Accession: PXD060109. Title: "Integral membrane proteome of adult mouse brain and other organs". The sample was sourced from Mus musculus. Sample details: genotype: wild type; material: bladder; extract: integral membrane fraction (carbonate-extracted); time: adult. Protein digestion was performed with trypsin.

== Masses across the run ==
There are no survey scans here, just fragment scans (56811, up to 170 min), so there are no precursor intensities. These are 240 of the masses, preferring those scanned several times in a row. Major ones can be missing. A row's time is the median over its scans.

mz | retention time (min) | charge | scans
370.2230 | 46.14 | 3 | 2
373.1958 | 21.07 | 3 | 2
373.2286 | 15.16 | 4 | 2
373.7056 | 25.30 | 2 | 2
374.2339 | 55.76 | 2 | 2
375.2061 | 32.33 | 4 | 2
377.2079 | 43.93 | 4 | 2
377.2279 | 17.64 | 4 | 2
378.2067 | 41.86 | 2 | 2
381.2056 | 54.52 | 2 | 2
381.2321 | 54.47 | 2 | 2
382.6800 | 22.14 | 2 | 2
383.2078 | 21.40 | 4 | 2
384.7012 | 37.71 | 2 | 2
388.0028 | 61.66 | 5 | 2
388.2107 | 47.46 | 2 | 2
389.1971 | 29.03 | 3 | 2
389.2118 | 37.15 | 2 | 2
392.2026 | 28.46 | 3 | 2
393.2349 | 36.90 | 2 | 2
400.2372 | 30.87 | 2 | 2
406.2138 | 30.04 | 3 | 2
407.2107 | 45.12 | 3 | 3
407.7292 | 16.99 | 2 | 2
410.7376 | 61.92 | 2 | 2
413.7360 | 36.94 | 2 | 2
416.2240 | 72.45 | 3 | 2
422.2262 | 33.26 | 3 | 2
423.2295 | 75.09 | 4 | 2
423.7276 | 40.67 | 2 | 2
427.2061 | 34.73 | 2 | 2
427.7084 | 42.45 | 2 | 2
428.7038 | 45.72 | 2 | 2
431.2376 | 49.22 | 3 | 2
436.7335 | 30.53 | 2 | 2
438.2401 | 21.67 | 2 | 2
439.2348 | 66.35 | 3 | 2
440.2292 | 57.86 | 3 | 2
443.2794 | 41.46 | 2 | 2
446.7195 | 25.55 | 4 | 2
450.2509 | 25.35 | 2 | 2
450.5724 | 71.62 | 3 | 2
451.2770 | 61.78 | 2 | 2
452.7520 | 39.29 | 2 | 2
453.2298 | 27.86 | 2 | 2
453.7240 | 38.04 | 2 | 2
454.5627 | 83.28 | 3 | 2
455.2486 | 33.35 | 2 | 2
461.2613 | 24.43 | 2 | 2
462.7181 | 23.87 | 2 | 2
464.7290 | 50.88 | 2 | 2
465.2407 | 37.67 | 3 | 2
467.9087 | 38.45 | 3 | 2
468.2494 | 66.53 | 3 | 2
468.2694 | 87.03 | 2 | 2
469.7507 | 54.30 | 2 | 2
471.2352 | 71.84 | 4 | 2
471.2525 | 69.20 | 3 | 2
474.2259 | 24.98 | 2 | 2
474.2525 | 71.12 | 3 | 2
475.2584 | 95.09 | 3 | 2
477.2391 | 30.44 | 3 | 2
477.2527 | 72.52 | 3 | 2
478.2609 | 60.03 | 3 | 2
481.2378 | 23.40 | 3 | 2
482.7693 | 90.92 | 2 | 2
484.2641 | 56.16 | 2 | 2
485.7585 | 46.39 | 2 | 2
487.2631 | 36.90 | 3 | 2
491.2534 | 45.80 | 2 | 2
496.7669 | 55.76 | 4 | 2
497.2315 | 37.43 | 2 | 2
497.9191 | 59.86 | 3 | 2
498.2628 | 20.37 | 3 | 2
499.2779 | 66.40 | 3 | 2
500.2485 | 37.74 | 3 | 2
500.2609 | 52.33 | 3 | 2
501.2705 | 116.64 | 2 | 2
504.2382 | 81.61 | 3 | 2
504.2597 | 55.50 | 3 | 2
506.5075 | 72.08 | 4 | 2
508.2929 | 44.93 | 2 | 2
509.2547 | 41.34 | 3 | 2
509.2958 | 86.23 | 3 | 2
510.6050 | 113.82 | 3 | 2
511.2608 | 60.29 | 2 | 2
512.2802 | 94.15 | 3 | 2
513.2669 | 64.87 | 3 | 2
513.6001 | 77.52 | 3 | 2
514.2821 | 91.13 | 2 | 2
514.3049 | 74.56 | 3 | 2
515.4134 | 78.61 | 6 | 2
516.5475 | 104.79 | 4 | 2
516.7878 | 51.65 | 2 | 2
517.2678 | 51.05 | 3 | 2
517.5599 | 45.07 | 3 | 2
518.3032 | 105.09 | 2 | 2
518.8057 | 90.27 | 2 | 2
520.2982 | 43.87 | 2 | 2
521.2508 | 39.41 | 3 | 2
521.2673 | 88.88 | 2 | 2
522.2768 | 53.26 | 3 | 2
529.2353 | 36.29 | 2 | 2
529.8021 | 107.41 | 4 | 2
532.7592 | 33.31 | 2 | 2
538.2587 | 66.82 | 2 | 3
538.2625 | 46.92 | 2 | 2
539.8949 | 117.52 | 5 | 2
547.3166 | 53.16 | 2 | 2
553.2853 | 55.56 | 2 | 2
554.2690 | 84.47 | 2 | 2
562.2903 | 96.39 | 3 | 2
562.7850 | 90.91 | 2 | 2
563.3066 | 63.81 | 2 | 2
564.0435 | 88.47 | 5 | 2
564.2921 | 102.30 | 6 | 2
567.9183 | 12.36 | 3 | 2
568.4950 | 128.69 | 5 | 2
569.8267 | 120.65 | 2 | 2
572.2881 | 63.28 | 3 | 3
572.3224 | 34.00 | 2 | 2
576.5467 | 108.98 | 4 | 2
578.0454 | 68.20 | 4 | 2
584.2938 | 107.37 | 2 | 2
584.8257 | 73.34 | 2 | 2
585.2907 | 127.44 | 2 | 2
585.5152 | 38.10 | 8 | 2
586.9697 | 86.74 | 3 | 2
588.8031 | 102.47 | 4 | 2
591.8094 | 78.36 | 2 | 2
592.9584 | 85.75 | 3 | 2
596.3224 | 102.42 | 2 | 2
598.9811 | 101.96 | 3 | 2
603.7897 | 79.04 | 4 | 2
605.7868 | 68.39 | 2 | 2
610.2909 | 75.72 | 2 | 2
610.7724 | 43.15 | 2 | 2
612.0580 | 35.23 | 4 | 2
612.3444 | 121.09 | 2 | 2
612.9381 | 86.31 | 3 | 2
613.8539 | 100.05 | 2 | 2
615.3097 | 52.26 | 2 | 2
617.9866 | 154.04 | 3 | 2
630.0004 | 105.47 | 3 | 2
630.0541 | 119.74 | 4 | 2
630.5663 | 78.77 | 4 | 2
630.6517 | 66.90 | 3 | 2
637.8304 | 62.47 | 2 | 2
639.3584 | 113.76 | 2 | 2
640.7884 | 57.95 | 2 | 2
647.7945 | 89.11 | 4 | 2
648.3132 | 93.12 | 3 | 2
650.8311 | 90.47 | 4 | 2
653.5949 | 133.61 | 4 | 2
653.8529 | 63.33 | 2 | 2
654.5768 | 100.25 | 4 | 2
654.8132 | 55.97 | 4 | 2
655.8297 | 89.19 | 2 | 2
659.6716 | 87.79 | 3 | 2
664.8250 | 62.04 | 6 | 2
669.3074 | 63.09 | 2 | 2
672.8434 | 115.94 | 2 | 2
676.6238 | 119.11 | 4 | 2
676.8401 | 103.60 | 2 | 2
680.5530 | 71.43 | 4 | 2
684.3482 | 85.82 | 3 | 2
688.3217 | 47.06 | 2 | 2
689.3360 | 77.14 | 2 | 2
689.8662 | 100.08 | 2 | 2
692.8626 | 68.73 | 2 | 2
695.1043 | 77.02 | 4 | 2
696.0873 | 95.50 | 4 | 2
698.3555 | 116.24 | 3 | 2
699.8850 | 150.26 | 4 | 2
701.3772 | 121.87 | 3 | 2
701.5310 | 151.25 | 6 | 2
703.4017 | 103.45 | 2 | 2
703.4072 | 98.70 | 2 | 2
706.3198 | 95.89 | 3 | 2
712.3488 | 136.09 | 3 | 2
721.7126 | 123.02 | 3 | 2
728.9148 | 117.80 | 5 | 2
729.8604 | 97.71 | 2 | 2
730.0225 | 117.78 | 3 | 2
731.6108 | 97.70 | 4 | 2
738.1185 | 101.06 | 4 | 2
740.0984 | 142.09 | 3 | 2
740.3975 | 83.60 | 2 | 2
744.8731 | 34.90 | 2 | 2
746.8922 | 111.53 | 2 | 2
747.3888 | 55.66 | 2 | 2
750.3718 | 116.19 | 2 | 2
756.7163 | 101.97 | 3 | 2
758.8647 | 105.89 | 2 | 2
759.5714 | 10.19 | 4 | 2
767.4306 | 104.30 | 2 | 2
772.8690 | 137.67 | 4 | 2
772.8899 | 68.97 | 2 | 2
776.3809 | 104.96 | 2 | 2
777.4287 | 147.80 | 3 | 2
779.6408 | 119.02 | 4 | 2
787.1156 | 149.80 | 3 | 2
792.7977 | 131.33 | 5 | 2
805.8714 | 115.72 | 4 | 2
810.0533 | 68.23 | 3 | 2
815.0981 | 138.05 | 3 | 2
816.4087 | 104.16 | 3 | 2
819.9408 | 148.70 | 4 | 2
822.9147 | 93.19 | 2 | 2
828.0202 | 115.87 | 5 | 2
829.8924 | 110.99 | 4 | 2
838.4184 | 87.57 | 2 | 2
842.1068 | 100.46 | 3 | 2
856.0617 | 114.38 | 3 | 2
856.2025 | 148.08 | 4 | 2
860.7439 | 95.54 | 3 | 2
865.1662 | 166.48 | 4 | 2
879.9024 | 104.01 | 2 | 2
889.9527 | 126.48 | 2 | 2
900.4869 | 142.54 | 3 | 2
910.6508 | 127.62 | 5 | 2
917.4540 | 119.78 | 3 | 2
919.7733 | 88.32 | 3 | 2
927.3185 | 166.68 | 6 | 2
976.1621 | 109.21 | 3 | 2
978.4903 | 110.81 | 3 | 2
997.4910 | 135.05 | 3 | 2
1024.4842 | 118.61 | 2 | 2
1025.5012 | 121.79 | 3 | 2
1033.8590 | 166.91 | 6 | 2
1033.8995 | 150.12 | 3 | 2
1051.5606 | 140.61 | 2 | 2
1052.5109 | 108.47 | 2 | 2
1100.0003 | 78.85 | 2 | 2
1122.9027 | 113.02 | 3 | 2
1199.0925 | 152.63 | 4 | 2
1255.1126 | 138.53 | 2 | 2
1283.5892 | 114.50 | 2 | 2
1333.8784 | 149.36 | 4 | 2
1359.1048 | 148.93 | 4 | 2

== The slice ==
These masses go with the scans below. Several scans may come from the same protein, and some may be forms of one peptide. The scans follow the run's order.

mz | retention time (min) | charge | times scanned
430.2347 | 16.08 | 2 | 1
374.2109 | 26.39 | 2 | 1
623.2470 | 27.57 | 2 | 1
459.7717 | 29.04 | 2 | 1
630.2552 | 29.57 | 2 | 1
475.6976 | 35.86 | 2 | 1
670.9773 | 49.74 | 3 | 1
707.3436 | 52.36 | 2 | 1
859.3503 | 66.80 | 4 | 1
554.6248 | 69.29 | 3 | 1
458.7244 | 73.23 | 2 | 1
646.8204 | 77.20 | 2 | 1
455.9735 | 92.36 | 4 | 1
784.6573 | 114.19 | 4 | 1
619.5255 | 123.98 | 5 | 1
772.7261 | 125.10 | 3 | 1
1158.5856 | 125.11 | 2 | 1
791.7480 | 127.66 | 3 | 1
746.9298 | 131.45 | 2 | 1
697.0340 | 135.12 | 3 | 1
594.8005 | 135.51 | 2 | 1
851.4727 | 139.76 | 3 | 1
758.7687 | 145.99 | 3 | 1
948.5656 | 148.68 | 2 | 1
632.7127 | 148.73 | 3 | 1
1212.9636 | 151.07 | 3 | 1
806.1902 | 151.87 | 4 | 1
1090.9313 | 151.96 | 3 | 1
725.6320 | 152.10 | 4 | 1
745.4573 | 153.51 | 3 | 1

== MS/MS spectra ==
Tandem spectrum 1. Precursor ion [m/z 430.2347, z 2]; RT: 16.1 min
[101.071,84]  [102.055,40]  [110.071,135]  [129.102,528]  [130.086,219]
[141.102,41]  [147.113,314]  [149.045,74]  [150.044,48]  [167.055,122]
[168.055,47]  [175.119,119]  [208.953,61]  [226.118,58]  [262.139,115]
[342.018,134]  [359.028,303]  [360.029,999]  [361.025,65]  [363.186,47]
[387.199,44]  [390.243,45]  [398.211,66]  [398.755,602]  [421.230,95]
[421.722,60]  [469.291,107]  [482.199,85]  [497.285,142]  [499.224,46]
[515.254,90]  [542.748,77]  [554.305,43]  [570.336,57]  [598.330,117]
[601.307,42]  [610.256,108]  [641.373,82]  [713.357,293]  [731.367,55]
Annotation:
129.102	y1-H2O+
147.113	y1+
713.357	b7+
130.086	y1-NH3+
497.285	b5+
598.330	b6+
262.139	y2+
469.291	a5+
421.230	prec-H2O++
398.211	b4+
421.722	prec-NH3++
570.336	a6+
363.186	y3+
Peptide: RGPSVTDK
Reliability: confident, 98%

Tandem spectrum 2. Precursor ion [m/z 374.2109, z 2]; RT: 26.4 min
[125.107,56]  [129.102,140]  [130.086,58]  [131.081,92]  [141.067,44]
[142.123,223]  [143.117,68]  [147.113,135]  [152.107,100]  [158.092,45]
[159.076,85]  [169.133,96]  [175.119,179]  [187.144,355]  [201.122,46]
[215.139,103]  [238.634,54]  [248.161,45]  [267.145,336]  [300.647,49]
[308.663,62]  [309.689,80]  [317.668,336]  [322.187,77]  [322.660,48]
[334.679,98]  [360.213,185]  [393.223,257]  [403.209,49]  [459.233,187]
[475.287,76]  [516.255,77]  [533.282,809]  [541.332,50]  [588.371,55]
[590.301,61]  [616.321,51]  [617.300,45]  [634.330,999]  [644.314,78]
Annotation: none
Peptide: none found

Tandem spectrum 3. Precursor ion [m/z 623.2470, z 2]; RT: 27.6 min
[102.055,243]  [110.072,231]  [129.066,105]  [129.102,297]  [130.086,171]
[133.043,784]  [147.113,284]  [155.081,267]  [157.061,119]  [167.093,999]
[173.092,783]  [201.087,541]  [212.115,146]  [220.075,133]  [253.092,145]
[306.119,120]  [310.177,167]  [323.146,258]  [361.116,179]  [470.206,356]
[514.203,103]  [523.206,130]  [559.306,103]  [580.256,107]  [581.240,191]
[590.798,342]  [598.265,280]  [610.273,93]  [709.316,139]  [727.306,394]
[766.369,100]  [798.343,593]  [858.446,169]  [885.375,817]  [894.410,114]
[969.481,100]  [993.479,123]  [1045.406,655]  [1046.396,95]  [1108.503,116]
Annotation:
885.375	y7+
133.043	imm. C(cam)
173.092	a2+
1045.406	y8+
798.343	y6+
201.087	b2+
727.306	y5+
470.206	y3+
129.102	y1-H2O+
147.113	y1+
598.265	y4+
102.055	imm. E
581.240	y4-NH3+
361.116	b3+
130.086	y1-NH3+
310.177	y2+
523.206	y8++
580.256	y4-H2O+
514.203	y8-H2O++
Peptide: AEC(cam)SAEQC(cam)YK
Reliability: confident, 99%

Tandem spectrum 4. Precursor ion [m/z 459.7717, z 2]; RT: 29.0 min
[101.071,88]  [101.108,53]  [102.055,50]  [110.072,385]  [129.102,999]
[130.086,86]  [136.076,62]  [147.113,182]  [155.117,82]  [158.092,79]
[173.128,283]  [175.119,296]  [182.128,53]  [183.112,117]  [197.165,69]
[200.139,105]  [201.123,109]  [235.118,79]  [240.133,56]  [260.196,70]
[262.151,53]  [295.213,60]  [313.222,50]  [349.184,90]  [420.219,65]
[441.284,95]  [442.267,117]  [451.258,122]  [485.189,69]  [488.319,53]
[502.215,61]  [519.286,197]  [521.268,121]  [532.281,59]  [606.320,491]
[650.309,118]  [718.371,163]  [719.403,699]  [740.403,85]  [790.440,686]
Annotation:
719.403	y7+
790.440	y8+
606.320	y6+
175.119	y1+
173.128	int. LS-CO
519.286	y5+
451.258	prec-NH3++
183.112	b2-NH3+
201.123	int. LS
200.139	b2+
349.184	y3+
158.092	y1-NH3+
295.213	b3-H2O+
262.151	y2+
101.108	a1+
182.128	b2-H2O+
313.222	b3+
Peptide: KALSGLSSR
Reliability: confident, 99%
Further peaks fit a co-eluting peptide: KEEDPHTTLHETASSR [z=4] - y4+ 420.219, b4+ 502.215, y5+ 521.268, y6+ 650.309

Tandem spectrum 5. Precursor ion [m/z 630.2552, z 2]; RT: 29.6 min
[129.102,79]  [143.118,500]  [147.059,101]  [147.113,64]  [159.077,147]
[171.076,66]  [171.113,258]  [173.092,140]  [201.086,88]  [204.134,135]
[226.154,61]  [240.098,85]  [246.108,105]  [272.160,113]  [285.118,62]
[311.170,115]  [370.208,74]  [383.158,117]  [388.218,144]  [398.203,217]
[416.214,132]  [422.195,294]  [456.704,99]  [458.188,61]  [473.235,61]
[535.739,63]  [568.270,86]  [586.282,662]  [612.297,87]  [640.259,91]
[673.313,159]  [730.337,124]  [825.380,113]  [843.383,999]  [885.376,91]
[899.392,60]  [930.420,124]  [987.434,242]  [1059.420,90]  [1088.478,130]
Annotation:
173.092	a2+
1059.420	y8+
201.086	b2+
129.102	y1-H2O+
147.113	y1+
899.392	y7+
Peptide: AEC(cam)SAE(me)QC(cam)YK
Reliability: unlikely, 35%

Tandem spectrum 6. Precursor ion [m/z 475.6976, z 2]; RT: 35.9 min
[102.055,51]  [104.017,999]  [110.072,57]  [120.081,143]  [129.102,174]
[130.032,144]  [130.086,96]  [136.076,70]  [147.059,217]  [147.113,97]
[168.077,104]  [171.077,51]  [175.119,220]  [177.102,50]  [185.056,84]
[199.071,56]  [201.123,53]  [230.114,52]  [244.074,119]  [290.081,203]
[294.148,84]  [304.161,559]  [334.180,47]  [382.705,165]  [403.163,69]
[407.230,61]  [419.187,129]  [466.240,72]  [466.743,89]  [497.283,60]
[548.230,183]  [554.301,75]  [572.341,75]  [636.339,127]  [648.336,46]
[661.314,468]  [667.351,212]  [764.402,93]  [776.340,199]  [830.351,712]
Annotation: none
Peptide: unknown

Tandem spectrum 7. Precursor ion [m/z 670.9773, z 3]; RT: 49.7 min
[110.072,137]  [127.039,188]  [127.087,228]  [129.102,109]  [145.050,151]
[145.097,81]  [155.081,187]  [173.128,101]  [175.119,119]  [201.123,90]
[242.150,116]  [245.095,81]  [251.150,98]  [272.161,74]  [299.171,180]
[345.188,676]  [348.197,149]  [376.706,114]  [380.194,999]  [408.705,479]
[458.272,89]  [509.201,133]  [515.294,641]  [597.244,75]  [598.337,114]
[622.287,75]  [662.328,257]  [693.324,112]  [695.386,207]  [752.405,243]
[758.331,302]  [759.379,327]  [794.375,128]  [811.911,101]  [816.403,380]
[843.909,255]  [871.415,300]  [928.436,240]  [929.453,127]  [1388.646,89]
Annotation: none
Peptide: unknown

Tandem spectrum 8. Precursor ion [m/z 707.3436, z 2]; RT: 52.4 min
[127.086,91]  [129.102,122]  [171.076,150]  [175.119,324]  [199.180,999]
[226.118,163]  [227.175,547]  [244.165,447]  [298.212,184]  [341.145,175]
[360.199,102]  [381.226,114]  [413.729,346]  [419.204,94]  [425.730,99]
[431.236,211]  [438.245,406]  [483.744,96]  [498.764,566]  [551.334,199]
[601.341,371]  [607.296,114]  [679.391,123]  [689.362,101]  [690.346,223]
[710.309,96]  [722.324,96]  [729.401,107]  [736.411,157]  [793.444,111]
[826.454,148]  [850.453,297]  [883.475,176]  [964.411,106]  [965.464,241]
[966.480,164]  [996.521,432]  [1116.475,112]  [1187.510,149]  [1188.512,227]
Annotation:
199.180	a2+
227.175	b2+
244.165	y2+
438.245	y4+
850.453	y10+
551.334	y5+
298.212	b3+
736.411	y8+
1187.510	y13+
679.391	y7+
129.102	y1-H2O+
381.226	y3+
1116.475	y12+
360.199	y8-NH3++
425.730	y10++
Peptide: IIAC(triox)DGGGGALGHPK
Reliability: probable, 90%

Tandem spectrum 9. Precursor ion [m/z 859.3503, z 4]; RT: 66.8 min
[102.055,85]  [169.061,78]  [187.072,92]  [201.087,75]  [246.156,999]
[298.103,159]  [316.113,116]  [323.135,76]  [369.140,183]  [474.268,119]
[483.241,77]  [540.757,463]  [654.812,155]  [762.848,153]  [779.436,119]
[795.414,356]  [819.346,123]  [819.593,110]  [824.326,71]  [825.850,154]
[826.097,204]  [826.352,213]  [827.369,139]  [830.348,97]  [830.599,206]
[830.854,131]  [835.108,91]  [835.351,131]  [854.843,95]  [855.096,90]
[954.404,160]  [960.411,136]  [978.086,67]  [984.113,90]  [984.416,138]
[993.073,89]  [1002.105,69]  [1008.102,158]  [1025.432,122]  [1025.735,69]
Annotation:
246.156	y2+
540.757	y9++
369.140	b4-H2O+
298.103	b3-H2O+
654.812	y11++
762.848	y13++
827.369	y14++
474.268	y4+
316.113	b3+
854.843	prec-H2O++++
187.072	b2+
855.096	prec-NH3++++
993.073	y26+++
102.055	a1+
169.061	b2-H2O+
483.241	y8++
201.087	int. EA
824.326	b9+
Peptide: EGEAAGGDHETES(ph)TSDKETDIDDRYGDLDAR
Reliability: unlikely, 35%
Other contenders: EGEAAGGDHETESTS(ph)DKETDIDDRYGDLDAR (unlikely, 30%); EGEAAGGDHET(ph)ESTSDKETDIDDRYGDLDAR (unlikely, 10%); EGEAAGGDHETEST(ph)SDKETDIDDRYGDLDAR (unlikely, 10%)
Same sequence; the site is what is uncertain.

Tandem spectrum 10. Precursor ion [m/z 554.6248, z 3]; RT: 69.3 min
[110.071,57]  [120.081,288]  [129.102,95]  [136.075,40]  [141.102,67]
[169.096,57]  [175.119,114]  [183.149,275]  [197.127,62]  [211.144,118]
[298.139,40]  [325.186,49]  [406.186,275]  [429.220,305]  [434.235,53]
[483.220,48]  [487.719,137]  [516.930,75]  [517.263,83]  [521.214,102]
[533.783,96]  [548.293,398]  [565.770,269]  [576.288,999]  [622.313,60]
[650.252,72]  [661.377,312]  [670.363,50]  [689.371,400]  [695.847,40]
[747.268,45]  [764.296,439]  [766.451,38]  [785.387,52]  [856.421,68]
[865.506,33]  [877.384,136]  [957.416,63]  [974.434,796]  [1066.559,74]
Annotation:
183.149	a2+
211.144	b2+
175.119	y1+
533.783	y10++
517.263	y15+++ isotope
516.930	y15+++
1066.559	y10+
856.421	y8+
110.071	imm. H
434.235	y4+
785.387	y7+
670.363	y6+
Peptide: IPAEANPLADHVSATR
Reliability: probable, 90%

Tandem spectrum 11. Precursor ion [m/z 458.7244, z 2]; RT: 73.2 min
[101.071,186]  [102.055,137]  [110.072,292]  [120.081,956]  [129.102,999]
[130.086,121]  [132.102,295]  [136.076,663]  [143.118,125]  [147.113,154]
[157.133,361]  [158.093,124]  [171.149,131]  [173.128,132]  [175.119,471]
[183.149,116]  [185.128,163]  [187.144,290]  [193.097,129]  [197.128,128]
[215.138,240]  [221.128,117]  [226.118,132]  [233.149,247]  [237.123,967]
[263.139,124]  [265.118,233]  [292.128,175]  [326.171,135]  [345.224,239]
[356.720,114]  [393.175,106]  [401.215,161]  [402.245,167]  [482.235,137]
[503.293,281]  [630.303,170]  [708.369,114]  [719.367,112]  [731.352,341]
Annotation:
237.123	a2+
136.076	imm. Y
132.102	y1+
233.149	y2+
215.138	y2-H2O+
265.118	b2+
101.071	imm. Q
292.128	int. YAG
393.175	b4+
Peptide: TYAGYQTL
Reliability: confident, 98%

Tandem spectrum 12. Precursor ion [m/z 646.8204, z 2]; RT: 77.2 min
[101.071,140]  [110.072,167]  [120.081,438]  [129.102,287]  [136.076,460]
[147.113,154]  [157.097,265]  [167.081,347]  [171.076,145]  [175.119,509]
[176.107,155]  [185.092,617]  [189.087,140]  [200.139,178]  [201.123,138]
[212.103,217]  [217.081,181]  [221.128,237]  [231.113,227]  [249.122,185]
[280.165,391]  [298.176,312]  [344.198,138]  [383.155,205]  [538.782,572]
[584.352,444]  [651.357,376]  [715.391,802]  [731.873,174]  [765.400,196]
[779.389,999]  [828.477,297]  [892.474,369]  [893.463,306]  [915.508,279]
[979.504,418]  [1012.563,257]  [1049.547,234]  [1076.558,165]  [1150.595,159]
Annotation:
779.389	y7+
715.391	y7-CH4SO+
538.782	y10++
175.119	y1+
584.352	y6-CH4SO+
979.504	y9+
280.165	int. PSI-H2O
892.474	y8+
298.176	int. PSI
828.477	y8-CH4SO+
915.508	y9-CH4SO+
1012.563	y10-CH4SO+
383.155	b4-H2O+
217.081	b2+
1076.558	y10+
189.087	a2+
Peptide: TDPSIMGGM(ox)IVR
Reliability: possible, 55%
Other contenders: TDPSIM(ox)GGMIVR (unlikely, 35%)
Same sequence; the site is what is uncertain.
Further peaks fit a co-eluting peptide: FTLNPNTTGVQNPHIER [z=3] - b2+ 249.122, y5+ 651.357, y6+ 765.400, y7+ 893.463, y9+ 1049.547, y10+ 1150.595

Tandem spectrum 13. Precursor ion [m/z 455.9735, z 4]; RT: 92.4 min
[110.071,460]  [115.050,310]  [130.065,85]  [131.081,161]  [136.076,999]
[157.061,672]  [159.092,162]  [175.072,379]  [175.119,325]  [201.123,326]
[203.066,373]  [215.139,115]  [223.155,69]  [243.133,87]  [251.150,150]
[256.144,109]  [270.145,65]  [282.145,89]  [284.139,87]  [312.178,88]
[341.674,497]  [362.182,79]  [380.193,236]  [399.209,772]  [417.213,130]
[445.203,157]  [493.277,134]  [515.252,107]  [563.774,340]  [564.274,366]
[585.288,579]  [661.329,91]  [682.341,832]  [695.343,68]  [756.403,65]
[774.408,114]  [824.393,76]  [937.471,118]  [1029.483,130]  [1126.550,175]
Annotation: none
Peptide: unassigned

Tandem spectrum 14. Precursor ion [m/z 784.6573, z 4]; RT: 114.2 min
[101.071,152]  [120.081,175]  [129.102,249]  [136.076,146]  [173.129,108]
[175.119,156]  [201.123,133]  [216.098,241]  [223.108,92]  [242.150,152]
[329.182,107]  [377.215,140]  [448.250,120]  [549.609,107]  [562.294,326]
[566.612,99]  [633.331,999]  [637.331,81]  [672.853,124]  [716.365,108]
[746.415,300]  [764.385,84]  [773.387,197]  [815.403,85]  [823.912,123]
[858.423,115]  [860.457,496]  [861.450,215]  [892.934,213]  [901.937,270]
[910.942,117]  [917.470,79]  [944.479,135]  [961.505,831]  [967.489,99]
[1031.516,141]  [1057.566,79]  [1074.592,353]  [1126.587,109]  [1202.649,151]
Annotation:
633.331	y6+
961.505	y9+
860.457	y8+
1074.592	y10+
562.294	y5+
746.415	y7+
901.937	b17-H2O++
216.098	int. NT
773.387	b14++
120.081	imm. F
175.119	y1+
242.150	int. LQ
101.071	imm. Q
1202.649	y11+
1031.516	b19++
377.215	y3+
944.479	y9-NH3+
201.123	a2+
672.853	b12++
823.912	b15++
448.250	y4+
910.942	b17++
858.423	b16-H2O++
1126.587	b10+
716.365	b13++
329.182	int. SLQ
549.609	b15+++
967.489	b18++
815.403	b15-NH3++
764.385	b14-H2O++
637.331	b11++
1057.566	y10-NH3+
Peptide: LDKFAAEHTIFASNTSSLQITNIANATTR
Reliability: confident, 99%

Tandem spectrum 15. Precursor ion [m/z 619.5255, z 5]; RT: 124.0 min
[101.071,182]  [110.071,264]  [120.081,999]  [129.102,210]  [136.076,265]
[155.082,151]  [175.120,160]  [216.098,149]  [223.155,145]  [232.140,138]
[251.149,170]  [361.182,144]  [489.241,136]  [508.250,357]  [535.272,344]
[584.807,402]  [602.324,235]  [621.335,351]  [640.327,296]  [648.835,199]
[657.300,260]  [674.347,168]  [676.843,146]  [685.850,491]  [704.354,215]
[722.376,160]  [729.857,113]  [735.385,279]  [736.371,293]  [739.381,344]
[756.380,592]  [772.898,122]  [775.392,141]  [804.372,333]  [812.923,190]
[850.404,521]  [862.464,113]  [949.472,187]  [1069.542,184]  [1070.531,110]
Annotation:
120.081	imm. F
756.380	y13++
685.850	b12++
584.807	y10++
508.250	int. HLQE
621.335	b11++
739.381	y6+
535.272	y9++
640.327	y11-NH3++
735.385	b13++
110.071	imm. H
602.324	y5+
704.354	y12-NH3++
648.835	y11++
812.923	y14++
1069.542	y9+
101.071	imm. Q
251.149	b2+
175.120	y1+
216.098	int. SQ
676.843	b12-H2O++
223.155	a2+
361.182	y3+
232.140	y2+
489.241	y4+
862.464	y15++
Peptide: HIDDKVFLTTAEVISQQVSDKHLQEGR
Reliability: confident, 99%

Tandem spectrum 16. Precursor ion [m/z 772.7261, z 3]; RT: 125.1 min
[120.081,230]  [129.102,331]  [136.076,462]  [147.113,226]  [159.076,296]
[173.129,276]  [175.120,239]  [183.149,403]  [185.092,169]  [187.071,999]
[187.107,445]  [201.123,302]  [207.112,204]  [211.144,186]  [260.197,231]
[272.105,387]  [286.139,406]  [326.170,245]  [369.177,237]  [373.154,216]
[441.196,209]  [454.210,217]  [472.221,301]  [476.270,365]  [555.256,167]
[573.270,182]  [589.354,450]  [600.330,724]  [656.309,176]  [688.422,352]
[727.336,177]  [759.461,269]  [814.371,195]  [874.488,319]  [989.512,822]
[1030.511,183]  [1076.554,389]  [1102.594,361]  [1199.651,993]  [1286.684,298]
Annotation:
187.071	b2+
1199.651	y11+
989.512	y9+
600.330	y11++
589.354	y5+
286.139	b3+
183.149	int. PL-CO
272.105	int. PC(pam)
476.270	y4+
1102.594	y10+
688.422	y6+
129.102	y1-H2O+
874.488	y8+
201.123	int. TV
472.221	int. VPC(pam)T
1286.684	y12+
159.076	a2+
173.129	int. TV-CO
759.461	y7+
326.170	int. EVP
260.197	y2+
147.113	y1+
373.154	int. PC(pam)T
441.196	int. PLDD
211.144	int. PL
573.270	int. PC(pam)TVT
185.092	int. SP
Peptide: GEVPC(pam)TVTTASPLDDAVLSELK
Reliability: likely, 65%

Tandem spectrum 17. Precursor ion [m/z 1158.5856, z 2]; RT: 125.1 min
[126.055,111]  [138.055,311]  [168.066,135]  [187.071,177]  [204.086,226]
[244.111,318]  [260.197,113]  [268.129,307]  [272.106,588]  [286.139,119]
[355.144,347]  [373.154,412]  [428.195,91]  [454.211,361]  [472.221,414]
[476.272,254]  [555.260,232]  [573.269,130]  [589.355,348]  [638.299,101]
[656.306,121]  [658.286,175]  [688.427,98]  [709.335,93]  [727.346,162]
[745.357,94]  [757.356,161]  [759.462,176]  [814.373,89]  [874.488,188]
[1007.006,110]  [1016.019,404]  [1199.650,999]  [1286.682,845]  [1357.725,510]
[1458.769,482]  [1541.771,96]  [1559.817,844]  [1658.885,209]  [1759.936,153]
Annotation:
1199.650	y11+
1286.682	y12+
1559.817	y15+
272.106	int. PC(pam)
1357.725	y13+
1458.769	y14+
472.221	int. VPC(pam)T
373.154	int. PC(pam)T
1016.019	y19++
589.355	y5+
355.144	int. PC(pam)T-H2O
244.111	int. PC(pam)-CO
268.129	b3-H2O+
476.272	y4+
1658.885	y16+
874.488	y8+
187.071	b2+
759.462	y7+
658.286	b6+
757.356	b7+
1759.936	y17+
573.269	int. PC(pam)TVT
286.139	b3+
260.197	y2+
1007.006	y19-H2O++
688.427	y6+
Peptide: GEVPC(pam)TVTTASPLDDAVLSELK
Reliability: likely, 75%

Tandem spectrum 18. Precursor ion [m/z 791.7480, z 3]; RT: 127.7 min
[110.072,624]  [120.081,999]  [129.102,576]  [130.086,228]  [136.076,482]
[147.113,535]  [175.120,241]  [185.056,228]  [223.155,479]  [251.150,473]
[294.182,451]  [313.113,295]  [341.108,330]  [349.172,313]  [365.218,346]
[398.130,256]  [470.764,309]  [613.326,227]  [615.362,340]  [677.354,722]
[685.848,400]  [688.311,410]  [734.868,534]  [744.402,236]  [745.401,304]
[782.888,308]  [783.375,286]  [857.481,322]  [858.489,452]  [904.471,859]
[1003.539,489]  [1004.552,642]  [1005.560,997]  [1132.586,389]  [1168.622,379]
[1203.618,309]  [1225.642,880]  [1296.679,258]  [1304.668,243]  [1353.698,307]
Compared with scan 15, this peptide measures about 720.37 Da lighter. Shared peaks include that scan's b2+ and b12++. Moved by the same mass: scan 15's y9+ to 349.172 (y3+ here).
Annotation:
120.081	imm. F
904.471	y8+
110.072	imm. H
129.102	y1-H2O+
147.113	y1+
1003.539	y9+
223.155	a2+
251.150	b2+
685.848	b12++
1132.586	y10+
349.172	y3+
1203.618	y11+
1304.668	y12+
130.086	y1-NH3+
Peptide: HIDDKVFLTTAEVISQQVSDK
Reliability: probable, 90%

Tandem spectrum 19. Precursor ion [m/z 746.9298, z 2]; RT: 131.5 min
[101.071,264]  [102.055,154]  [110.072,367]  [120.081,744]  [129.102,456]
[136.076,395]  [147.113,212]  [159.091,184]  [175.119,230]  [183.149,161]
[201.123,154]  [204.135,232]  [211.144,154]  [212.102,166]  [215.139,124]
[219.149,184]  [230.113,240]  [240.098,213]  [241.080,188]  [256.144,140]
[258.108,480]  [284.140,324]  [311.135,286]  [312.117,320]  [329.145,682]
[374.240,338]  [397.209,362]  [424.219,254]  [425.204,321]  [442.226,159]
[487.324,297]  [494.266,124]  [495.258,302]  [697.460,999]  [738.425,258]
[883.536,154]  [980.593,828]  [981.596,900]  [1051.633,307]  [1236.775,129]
Annotation:
697.460	y7+
981.596	y9+ isotope
980.593	y9+
329.145	b3+
258.108	b2+
129.102	y1-H2O+
374.240	y4+
284.140	int. PW
425.204	b4-NH3+
312.117	b3-NH3+
1051.633	y10+
495.258	b5-H2O+
487.324	y5+
311.135	b3-H2O+
101.071	a1+
424.219	b4-H2O+
230.113	a2+
204.135	y2+
240.098	b2-H2O+
147.113	y1+
241.080	b2-NH3+
159.091	imm. W
183.149	int. PI-CO
442.226	b4+
883.536	y8+
102.055	imm. E
211.144	int. PI
256.144	int. PW-CO
Peptide: QEALAPWPIIGLGK
Reliability: confident, 99%

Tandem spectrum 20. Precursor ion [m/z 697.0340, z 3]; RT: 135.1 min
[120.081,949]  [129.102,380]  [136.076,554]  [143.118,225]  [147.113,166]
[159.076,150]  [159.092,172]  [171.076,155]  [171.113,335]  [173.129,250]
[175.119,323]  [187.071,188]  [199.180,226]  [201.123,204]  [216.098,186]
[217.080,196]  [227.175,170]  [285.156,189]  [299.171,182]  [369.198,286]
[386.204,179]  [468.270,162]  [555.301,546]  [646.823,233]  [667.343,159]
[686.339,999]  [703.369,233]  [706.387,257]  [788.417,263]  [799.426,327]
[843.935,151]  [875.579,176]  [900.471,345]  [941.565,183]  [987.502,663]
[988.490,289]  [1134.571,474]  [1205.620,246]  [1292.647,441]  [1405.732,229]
Annotation:
686.339	y5+
120.081	imm. F
987.502	y8+
555.301	y4+
1134.571	y9+
1292.647	y11+
900.471	y7+
171.113	b2+
799.426	y6+
175.119	y1+
988.490	y18++
369.198	y2+
788.417	y14++
173.129	int. IS-CO
1205.620	y10+
646.823	y11++
703.369	y12++
1405.732	y12+
199.180	int. II-CO
143.118	a2+
201.123	int. IS
285.156	b3+
216.098	int. NT
299.171	int. QGI
386.204	b4+
227.175	int. II
468.270	y3+
667.343	b7-NH3+
843.935	y15-NH3++
159.076	int. SA
Peptide: LGNTQGIISAFSTIMSVH(cam)R
Reliability: probable, 90%

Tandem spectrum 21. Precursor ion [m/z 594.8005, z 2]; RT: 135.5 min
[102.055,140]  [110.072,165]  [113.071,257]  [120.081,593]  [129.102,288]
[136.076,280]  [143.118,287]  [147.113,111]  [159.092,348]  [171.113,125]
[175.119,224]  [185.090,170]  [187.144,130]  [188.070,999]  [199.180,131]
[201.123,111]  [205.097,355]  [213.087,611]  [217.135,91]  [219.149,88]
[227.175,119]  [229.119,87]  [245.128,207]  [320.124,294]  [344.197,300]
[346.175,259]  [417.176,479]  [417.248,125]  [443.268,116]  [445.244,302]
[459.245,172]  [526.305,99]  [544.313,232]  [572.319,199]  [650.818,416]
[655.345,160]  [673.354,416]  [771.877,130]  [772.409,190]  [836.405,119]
Annotation:
120.081	imm. F
417.176	y3+
673.354	b6+
205.097	y1+
159.092	imm. W
445.244	b4+
344.197	int. PFV
320.124	y2+
346.175	b3+
544.313	b5+
655.345	b6-H2O+
102.055	imm. E
171.113	a2+
417.248	a4+
443.268	int. PFVV
526.305	b5-H2O+
Peptide: TPFVVEVPDW
Reliability: confident, 99%

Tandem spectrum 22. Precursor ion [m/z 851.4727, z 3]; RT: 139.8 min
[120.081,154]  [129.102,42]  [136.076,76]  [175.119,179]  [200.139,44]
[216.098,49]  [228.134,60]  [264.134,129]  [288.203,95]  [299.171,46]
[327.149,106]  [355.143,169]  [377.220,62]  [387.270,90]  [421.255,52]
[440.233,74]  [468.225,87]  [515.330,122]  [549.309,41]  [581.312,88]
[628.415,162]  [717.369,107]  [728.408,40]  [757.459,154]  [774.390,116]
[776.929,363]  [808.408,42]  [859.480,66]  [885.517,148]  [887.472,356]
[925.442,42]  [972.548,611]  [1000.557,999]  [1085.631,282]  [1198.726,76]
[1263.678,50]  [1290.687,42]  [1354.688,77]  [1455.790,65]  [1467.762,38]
Annotation:
1000.557	b9+
972.548	y8+
776.929	y13++
887.472	b8+
1085.631	y9+
175.119	y1+
355.143	int. PPC(cam)
628.415	y5+
757.459	y6+
885.517	y7+
515.330	y4+
774.390	b7+
717.369	b6+
288.203	y2+
387.270	y3+
581.312	int. PPC(cam)II
468.225	int. LPPC(cam)
1354.688	b12+
1198.726	y10+
859.480	a8+
1455.790	y12+
228.134	int. LN
421.255	int. IHGL
216.098	int. SQ
200.139	int. LN-CO
549.309	b10++
728.408	y12++
Peptide: (pyro)-QQLNIHGLLPPC(cam)IISQELQVLR
Reliability: confident, 99%

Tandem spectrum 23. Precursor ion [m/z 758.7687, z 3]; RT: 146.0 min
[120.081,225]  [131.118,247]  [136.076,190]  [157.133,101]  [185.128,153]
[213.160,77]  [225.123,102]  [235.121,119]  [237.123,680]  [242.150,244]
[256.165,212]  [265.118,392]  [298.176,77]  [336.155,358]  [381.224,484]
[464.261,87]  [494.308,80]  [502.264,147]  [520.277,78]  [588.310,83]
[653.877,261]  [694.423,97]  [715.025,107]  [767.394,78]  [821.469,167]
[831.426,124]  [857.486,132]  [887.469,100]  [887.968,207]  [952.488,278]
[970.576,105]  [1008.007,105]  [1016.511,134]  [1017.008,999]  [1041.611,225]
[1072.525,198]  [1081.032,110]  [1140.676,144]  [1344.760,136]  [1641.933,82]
Annotation:
237.123	a2+
381.224	y3+
265.118	b2+
336.155	b3+
1041.611	y9+
120.081	imm. F
256.165	int. ALA
136.076	imm. Y
821.469	y15++
185.128	int. AL
502.264	b5-H2O+
1140.676	y10+
1344.760	y12+
857.486	y7+
235.121	int. PH
970.576	y8+
157.133	int. AL-CO
694.423	y6+
1641.933	y15+
494.308	y4+
520.277	b5+
298.176	int. LPS
Peptide: TYALALPSLGFVALYSLLPHK
Reliability: confident, 99%

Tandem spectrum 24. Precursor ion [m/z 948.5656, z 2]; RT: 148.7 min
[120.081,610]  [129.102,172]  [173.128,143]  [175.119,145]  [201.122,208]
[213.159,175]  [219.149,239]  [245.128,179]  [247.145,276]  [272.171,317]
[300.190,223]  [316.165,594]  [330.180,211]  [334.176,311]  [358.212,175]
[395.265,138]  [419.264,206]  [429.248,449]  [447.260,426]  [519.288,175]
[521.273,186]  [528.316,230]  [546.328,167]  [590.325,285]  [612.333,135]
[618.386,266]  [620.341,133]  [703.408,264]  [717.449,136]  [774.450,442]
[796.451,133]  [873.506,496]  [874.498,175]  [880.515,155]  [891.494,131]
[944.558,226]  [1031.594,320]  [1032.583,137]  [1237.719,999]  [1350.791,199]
Annotation:
1237.719	y11+
120.081	imm. F
316.165	b3-H2O+
429.248	b4-H2O+
447.260	b4+
334.176	b3+
247.145	b2+
618.386	y6+
219.149	a2+
528.316	b5-H2O+
300.190	int. SIV
201.122	int. SI
419.264	a4+
1350.791	y12+
521.273	int. PFLY
245.128	int. PF
213.159	int. IV
358.212	int. IPF
129.102	y1-H2O+
546.328	b5+
880.515	y8+
173.128	int. SI-CO
717.449	y7+
620.341	int. PFLYV
Peptide: VFSIVIPFLYVGTLISK
Reliability: confident, 99%
Further peaks fit a co-eluting peptide: IAAQDLLLAVATDFQNESAVALATAATR [z=3] - y1+ 175.119, y5+ 519.288, y6+ 590.325, b6+ 612.333, y7+ 703.408, y8+ 774.450, y10+ 944.558

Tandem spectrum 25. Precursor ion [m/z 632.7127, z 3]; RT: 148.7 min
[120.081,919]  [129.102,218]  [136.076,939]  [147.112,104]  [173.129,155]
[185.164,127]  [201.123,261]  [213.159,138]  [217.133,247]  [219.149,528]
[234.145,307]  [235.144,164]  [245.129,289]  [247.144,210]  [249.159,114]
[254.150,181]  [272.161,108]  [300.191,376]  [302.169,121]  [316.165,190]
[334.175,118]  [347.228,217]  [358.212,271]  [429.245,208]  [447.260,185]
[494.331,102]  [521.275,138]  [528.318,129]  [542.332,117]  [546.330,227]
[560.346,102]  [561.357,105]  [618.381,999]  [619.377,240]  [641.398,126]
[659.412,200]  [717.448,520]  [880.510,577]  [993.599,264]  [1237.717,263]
Same neutral mass as scan 24, in a different charge state and at about the same time. Recurring here: scan 24's b2+, b3+, b4+, b5+, y6+, y7+, y8+ and y11+.
Annotation:
618.381	y6+
136.076	imm. Y
120.081	imm. F
880.510	y8+
219.149	a2+
717.448	y7+
300.191	int. SIV
234.145	y2+
245.129	int. PF
358.212	int. IPF
993.599	y9+
1237.717	y11+
201.123	int. SI
217.133	int. PF-CO
546.330	b5+
129.102	y1-H2O+
347.228	y3+
247.144	b2+
429.245	b4-H2O+
659.412	b6+
316.165	b3-H2O+
447.260	b4+
254.150	int. GTL-H2O
173.129	int. SI-CO
521.275	int. PFLY
213.159	int. IV
528.318	b5-H2O+
185.164	int. IV-CO
641.398	b6-H2O+
334.175	b3+
272.161	int. GTL
561.357	y5+
147.112	y1+
Peptide: VFSIVIPFLYVGTLISK
Reliability: confident, 99%

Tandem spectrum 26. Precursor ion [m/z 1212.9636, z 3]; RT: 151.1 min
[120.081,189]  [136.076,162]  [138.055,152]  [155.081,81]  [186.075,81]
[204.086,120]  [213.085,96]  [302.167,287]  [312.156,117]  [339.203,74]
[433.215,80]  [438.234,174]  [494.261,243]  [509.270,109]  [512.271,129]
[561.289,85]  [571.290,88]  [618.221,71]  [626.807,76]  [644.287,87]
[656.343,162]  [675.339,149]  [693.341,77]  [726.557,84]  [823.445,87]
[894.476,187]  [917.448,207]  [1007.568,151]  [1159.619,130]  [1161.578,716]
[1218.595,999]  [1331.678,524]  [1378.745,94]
Annotation:
1218.595	y12+
1161.578	y11+
1331.678	y13+
302.167	a3+
917.448	y9+
120.081	imm. F
438.234	y4+
656.343	y6+
136.076	imm. Y
675.339	b6-H2O+
512.271	b5-H2O+
312.156	b3-H2O+
509.270	y5+
213.085	b2-H2O+
155.081	int. GP
693.341	b6+
Peptide: ETVSLYPFQIHSIALSTFASLIGPFGGFFASGFK
Reliability: possible, 60%

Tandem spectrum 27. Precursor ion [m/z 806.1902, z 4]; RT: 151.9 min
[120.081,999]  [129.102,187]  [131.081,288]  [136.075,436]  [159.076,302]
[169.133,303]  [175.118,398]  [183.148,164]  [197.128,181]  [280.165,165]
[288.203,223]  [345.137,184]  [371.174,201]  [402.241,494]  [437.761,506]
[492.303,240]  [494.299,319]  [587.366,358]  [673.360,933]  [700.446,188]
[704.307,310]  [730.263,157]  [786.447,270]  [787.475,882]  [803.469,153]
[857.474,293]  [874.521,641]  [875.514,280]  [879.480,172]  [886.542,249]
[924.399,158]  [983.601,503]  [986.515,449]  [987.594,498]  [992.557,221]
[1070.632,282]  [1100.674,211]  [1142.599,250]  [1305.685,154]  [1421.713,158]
Annotation:
120.081	imm. F
673.360	y6+
874.521	b9+
437.761	b9++
987.594	b10+
402.241	b8++
986.515	y9+
136.075	imm. Y
175.118	y1+
494.299	b10++
704.307	int. PLC(cam)FAD
857.474	y8+
786.447	y7+
1142.599	y11+
288.203	y2+
1100.674	b11+
371.174	int. PLC(cam)
1305.685	y12+
803.469	b8+
Peptide: AHTPIVLAALLLPLC(cam)FADYGVEALGEQALR
Reliability: probable, 90%

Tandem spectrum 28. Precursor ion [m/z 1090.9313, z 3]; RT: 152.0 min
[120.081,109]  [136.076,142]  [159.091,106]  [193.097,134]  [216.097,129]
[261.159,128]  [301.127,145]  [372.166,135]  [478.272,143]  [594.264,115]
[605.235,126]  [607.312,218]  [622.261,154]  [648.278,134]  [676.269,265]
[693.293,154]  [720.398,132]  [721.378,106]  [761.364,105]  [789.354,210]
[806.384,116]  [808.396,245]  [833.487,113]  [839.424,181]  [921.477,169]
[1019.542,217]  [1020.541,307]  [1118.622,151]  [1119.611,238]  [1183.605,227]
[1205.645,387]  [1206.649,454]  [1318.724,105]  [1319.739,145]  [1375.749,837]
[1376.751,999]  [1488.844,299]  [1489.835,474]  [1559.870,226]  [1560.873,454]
Annotation:
1020.541	y9+
808.396	y7+
1119.611	y10-CH4SO+
1183.605	y10+
839.424	b7+
921.477	y8+
136.076	imm. Y
261.159	b2+
120.081	imm. F
Peptide: LFYTSNIPIILQSALVSNLYVISQM(ox)LSAR
Reliability: probable, 90%
Further peaks fit a co-eluting peptide: GYTNWAIGLSVADLIESMLK [z=2] - y5+ 607.312, b5+ 622.261, b6+ 693.293, b7+ 806.384, y9+ 1019.542, y11+ 1205.645, y12+ 1318.724, y13+ 1375.749, y15+ 1559.870

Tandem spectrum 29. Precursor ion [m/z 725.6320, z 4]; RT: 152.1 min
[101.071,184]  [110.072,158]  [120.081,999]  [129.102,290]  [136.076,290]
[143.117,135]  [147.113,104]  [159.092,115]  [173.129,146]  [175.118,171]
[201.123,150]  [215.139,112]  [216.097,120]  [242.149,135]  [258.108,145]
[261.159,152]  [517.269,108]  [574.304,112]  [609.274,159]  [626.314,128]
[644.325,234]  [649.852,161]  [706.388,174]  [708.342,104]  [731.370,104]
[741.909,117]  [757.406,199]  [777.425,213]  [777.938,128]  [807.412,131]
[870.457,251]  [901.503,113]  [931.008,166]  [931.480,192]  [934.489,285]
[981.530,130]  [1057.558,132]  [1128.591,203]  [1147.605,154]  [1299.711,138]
Annotation:
120.081	imm. F
129.102	y1-H2O+
934.489	y19++
870.457	y17++
644.325	b6+
777.425	y15++
1128.591	y10+
757.406	b7+
101.071	imm. Q
706.388	y13++
649.852	y12++
609.274	y5+
110.072	imm. H
261.159	int. LF
201.123	b2+
173.129	a2+
258.108	int. AGE
242.149	int. ALG
1057.558	y9+
807.412	y7+
626.314	b6-H2O+
741.909	y14++
147.113	y1+
708.342	y6+
Peptide: LSDQTVLFQGAGEAALGIAHLVVMAMEK
Reliability: confident, 99%

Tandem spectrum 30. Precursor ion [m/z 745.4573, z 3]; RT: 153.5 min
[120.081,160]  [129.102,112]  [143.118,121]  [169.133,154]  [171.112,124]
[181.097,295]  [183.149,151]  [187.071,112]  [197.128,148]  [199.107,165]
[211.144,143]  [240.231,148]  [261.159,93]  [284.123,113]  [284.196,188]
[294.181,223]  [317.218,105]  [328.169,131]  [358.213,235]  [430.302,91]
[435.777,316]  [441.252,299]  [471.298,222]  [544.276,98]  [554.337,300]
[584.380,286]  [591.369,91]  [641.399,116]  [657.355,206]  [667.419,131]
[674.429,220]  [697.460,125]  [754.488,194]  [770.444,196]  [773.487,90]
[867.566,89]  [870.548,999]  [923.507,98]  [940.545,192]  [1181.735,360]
Annotation:
870.548	y8+
1181.735	y11+
435.777	y8++
554.337	int. PVMLI
441.252	int. IPVM
181.097	int. PT-H2O
584.380	int. PLFLL
358.213	int. PLF
471.298	int. PLFL
674.429	y6+
657.355	b6+
770.444	b7+
940.545	b9+
284.196	int. LIG
199.107	int. PT
120.081	imm. F
169.133	int. PV-CO
183.149	int. PL-CO
197.128	int. PV
211.144	int. PL
667.419	y13-H2O++
328.169	int. PVM
697.460	int. PLFLLI
171.112	int. IG
143.118	int. IG-CO
284.123	b3+
187.071	b2+
129.102	y1-H2O+
317.218	y3+
544.276	b5+
261.159	int. LF
591.369	y11++
430.302	y4+
773.487	y7+
Peptide: ADPLFLLIGLPTIPVMLILGK
Reliability: confident, 99%

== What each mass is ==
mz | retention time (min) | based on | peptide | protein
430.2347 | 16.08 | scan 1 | RGPSVTDK | Ppic
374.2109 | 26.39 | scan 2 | no label | -
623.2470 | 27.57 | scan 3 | AEC(cam)SAEQC(cam)YK | Me1
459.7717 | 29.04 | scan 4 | KALSGLSSR | Cds1
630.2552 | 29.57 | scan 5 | AEC(cam)SAE(me)QC(cam)YK (only a guess) | Me1, if the peptide is right
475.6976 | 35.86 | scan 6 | no label | -
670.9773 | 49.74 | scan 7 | no label | -
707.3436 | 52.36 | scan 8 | IIAC(triox)DGGGGALGHPK | Ndufs6
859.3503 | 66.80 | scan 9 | EGEAAGGDHETES(ph)TSDKETDIDDRYGDLDAR (site uncertain) | Cds1
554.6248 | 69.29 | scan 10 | IPAEANPLADHVSATR | Marchf5
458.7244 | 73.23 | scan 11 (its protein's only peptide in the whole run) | TYAGYQTL | Lamp2 (or a close relative) (rests on one peptide)
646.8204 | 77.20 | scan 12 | TDPSIMGGM(ox)IVR (site uncertain) | Atp5po
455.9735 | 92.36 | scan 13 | no label | -
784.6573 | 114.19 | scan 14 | LDKFAAEHTIFASNTSSLQITNIANATTR | Hadh
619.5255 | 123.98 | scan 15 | HIDDKVFLTTAEVISQQVSDKHLQEGR | Me1
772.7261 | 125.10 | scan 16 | GEVPC(pam)TVTTASPLDDAVLSELK (uncertain) | Atp5po, if the peptide is right
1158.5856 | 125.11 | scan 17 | GEVPC(pam)TVTTASPLDDAVLSELK (uncertain) | Atp5po, if the peptide is right
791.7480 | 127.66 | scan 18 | HIDDKVFLTTAEVISQQVSDK | Me1
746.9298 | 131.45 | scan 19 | QEALAPWPIIGLGK | Tmem245
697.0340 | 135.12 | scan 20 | LGNTQGIISAFSTIMSVH(cam)R | Atp5po
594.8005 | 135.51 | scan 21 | TPFVVEVPDW | Ppic
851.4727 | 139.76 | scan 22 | (pyro)-QQLNIHGLLPPC(cam)IISQELQVLR | Me1
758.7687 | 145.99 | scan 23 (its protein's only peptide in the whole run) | TYALALPSLGFVALYSLLPHK | Alg12 (rests on one peptide)
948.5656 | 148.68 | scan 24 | VFSIVIPFLYVGTLISK | Smdt1
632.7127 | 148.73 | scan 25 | VFSIVIPFLYVGTLISK | Smdt1
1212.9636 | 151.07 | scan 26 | ETVSLYPFQIHSIALSTFASLIGPFGGFFASGFK (uncertain) | Cds1, if the peptide is right
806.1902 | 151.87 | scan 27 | AHTPIVLAALLLPLC(cam)FADYGVEALGEQALR | Tmem245
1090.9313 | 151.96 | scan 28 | LFYTSNIPIILQSALVSNLYVISQM(ox)LSAR | Sec61a1
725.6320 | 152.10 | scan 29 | LSDQTVLFQGAGEAALGIAHLVVMAMEK | Me1
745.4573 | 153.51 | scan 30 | ADPLFLLIGLPTIPVMLILGK | Marchf5

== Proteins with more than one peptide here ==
- Scans 1 and 21: 2 peptides of Peptidyl-prolyl cis-trans isomerase C (Ppic, P30412). These scans cover residues 32-39 and 203-212 of its 212 residues.
- Scans 3, 15, 18, 22 and 29: 5 peptides of NADP-dependent malic enzyme (Me1, P06801). These scans cover residues 36-57, 292-319, 413-422 and 472-498 of its 572 residues. Scan 5 may belong here too.
- Scans 4 and 9: 2 peptides of Phosphatidate cytidylyltransferase 1 (Cds1, P98191). These scans cover residues 23-53 and 74-82 of its 461 residues. Scan 26 may belong here too.
- Scans 10 and 30: 2 peptides of E3 ubiquitin-protein ligase MARCHF5 (Marchf5, Q3KNM2). These scans cover residues 137-157 and 193-208 of its 278 residues.
- Scans 12 and 20: 2 peptides of ATP synthase peripheral stalk subunit OSCP, mitochondrial (Atp5po, Q9DB20). These scans cover residues 118-136 and 177-188 of its 213 residues. Scans 16 and 17 may belong here too.
- Scans 19 and 27: 2 peptides of Transmembrane protein 245 (Tmem245, B1AZA5). These scans cover residues 111-140 and 416-429 of its 876 residues.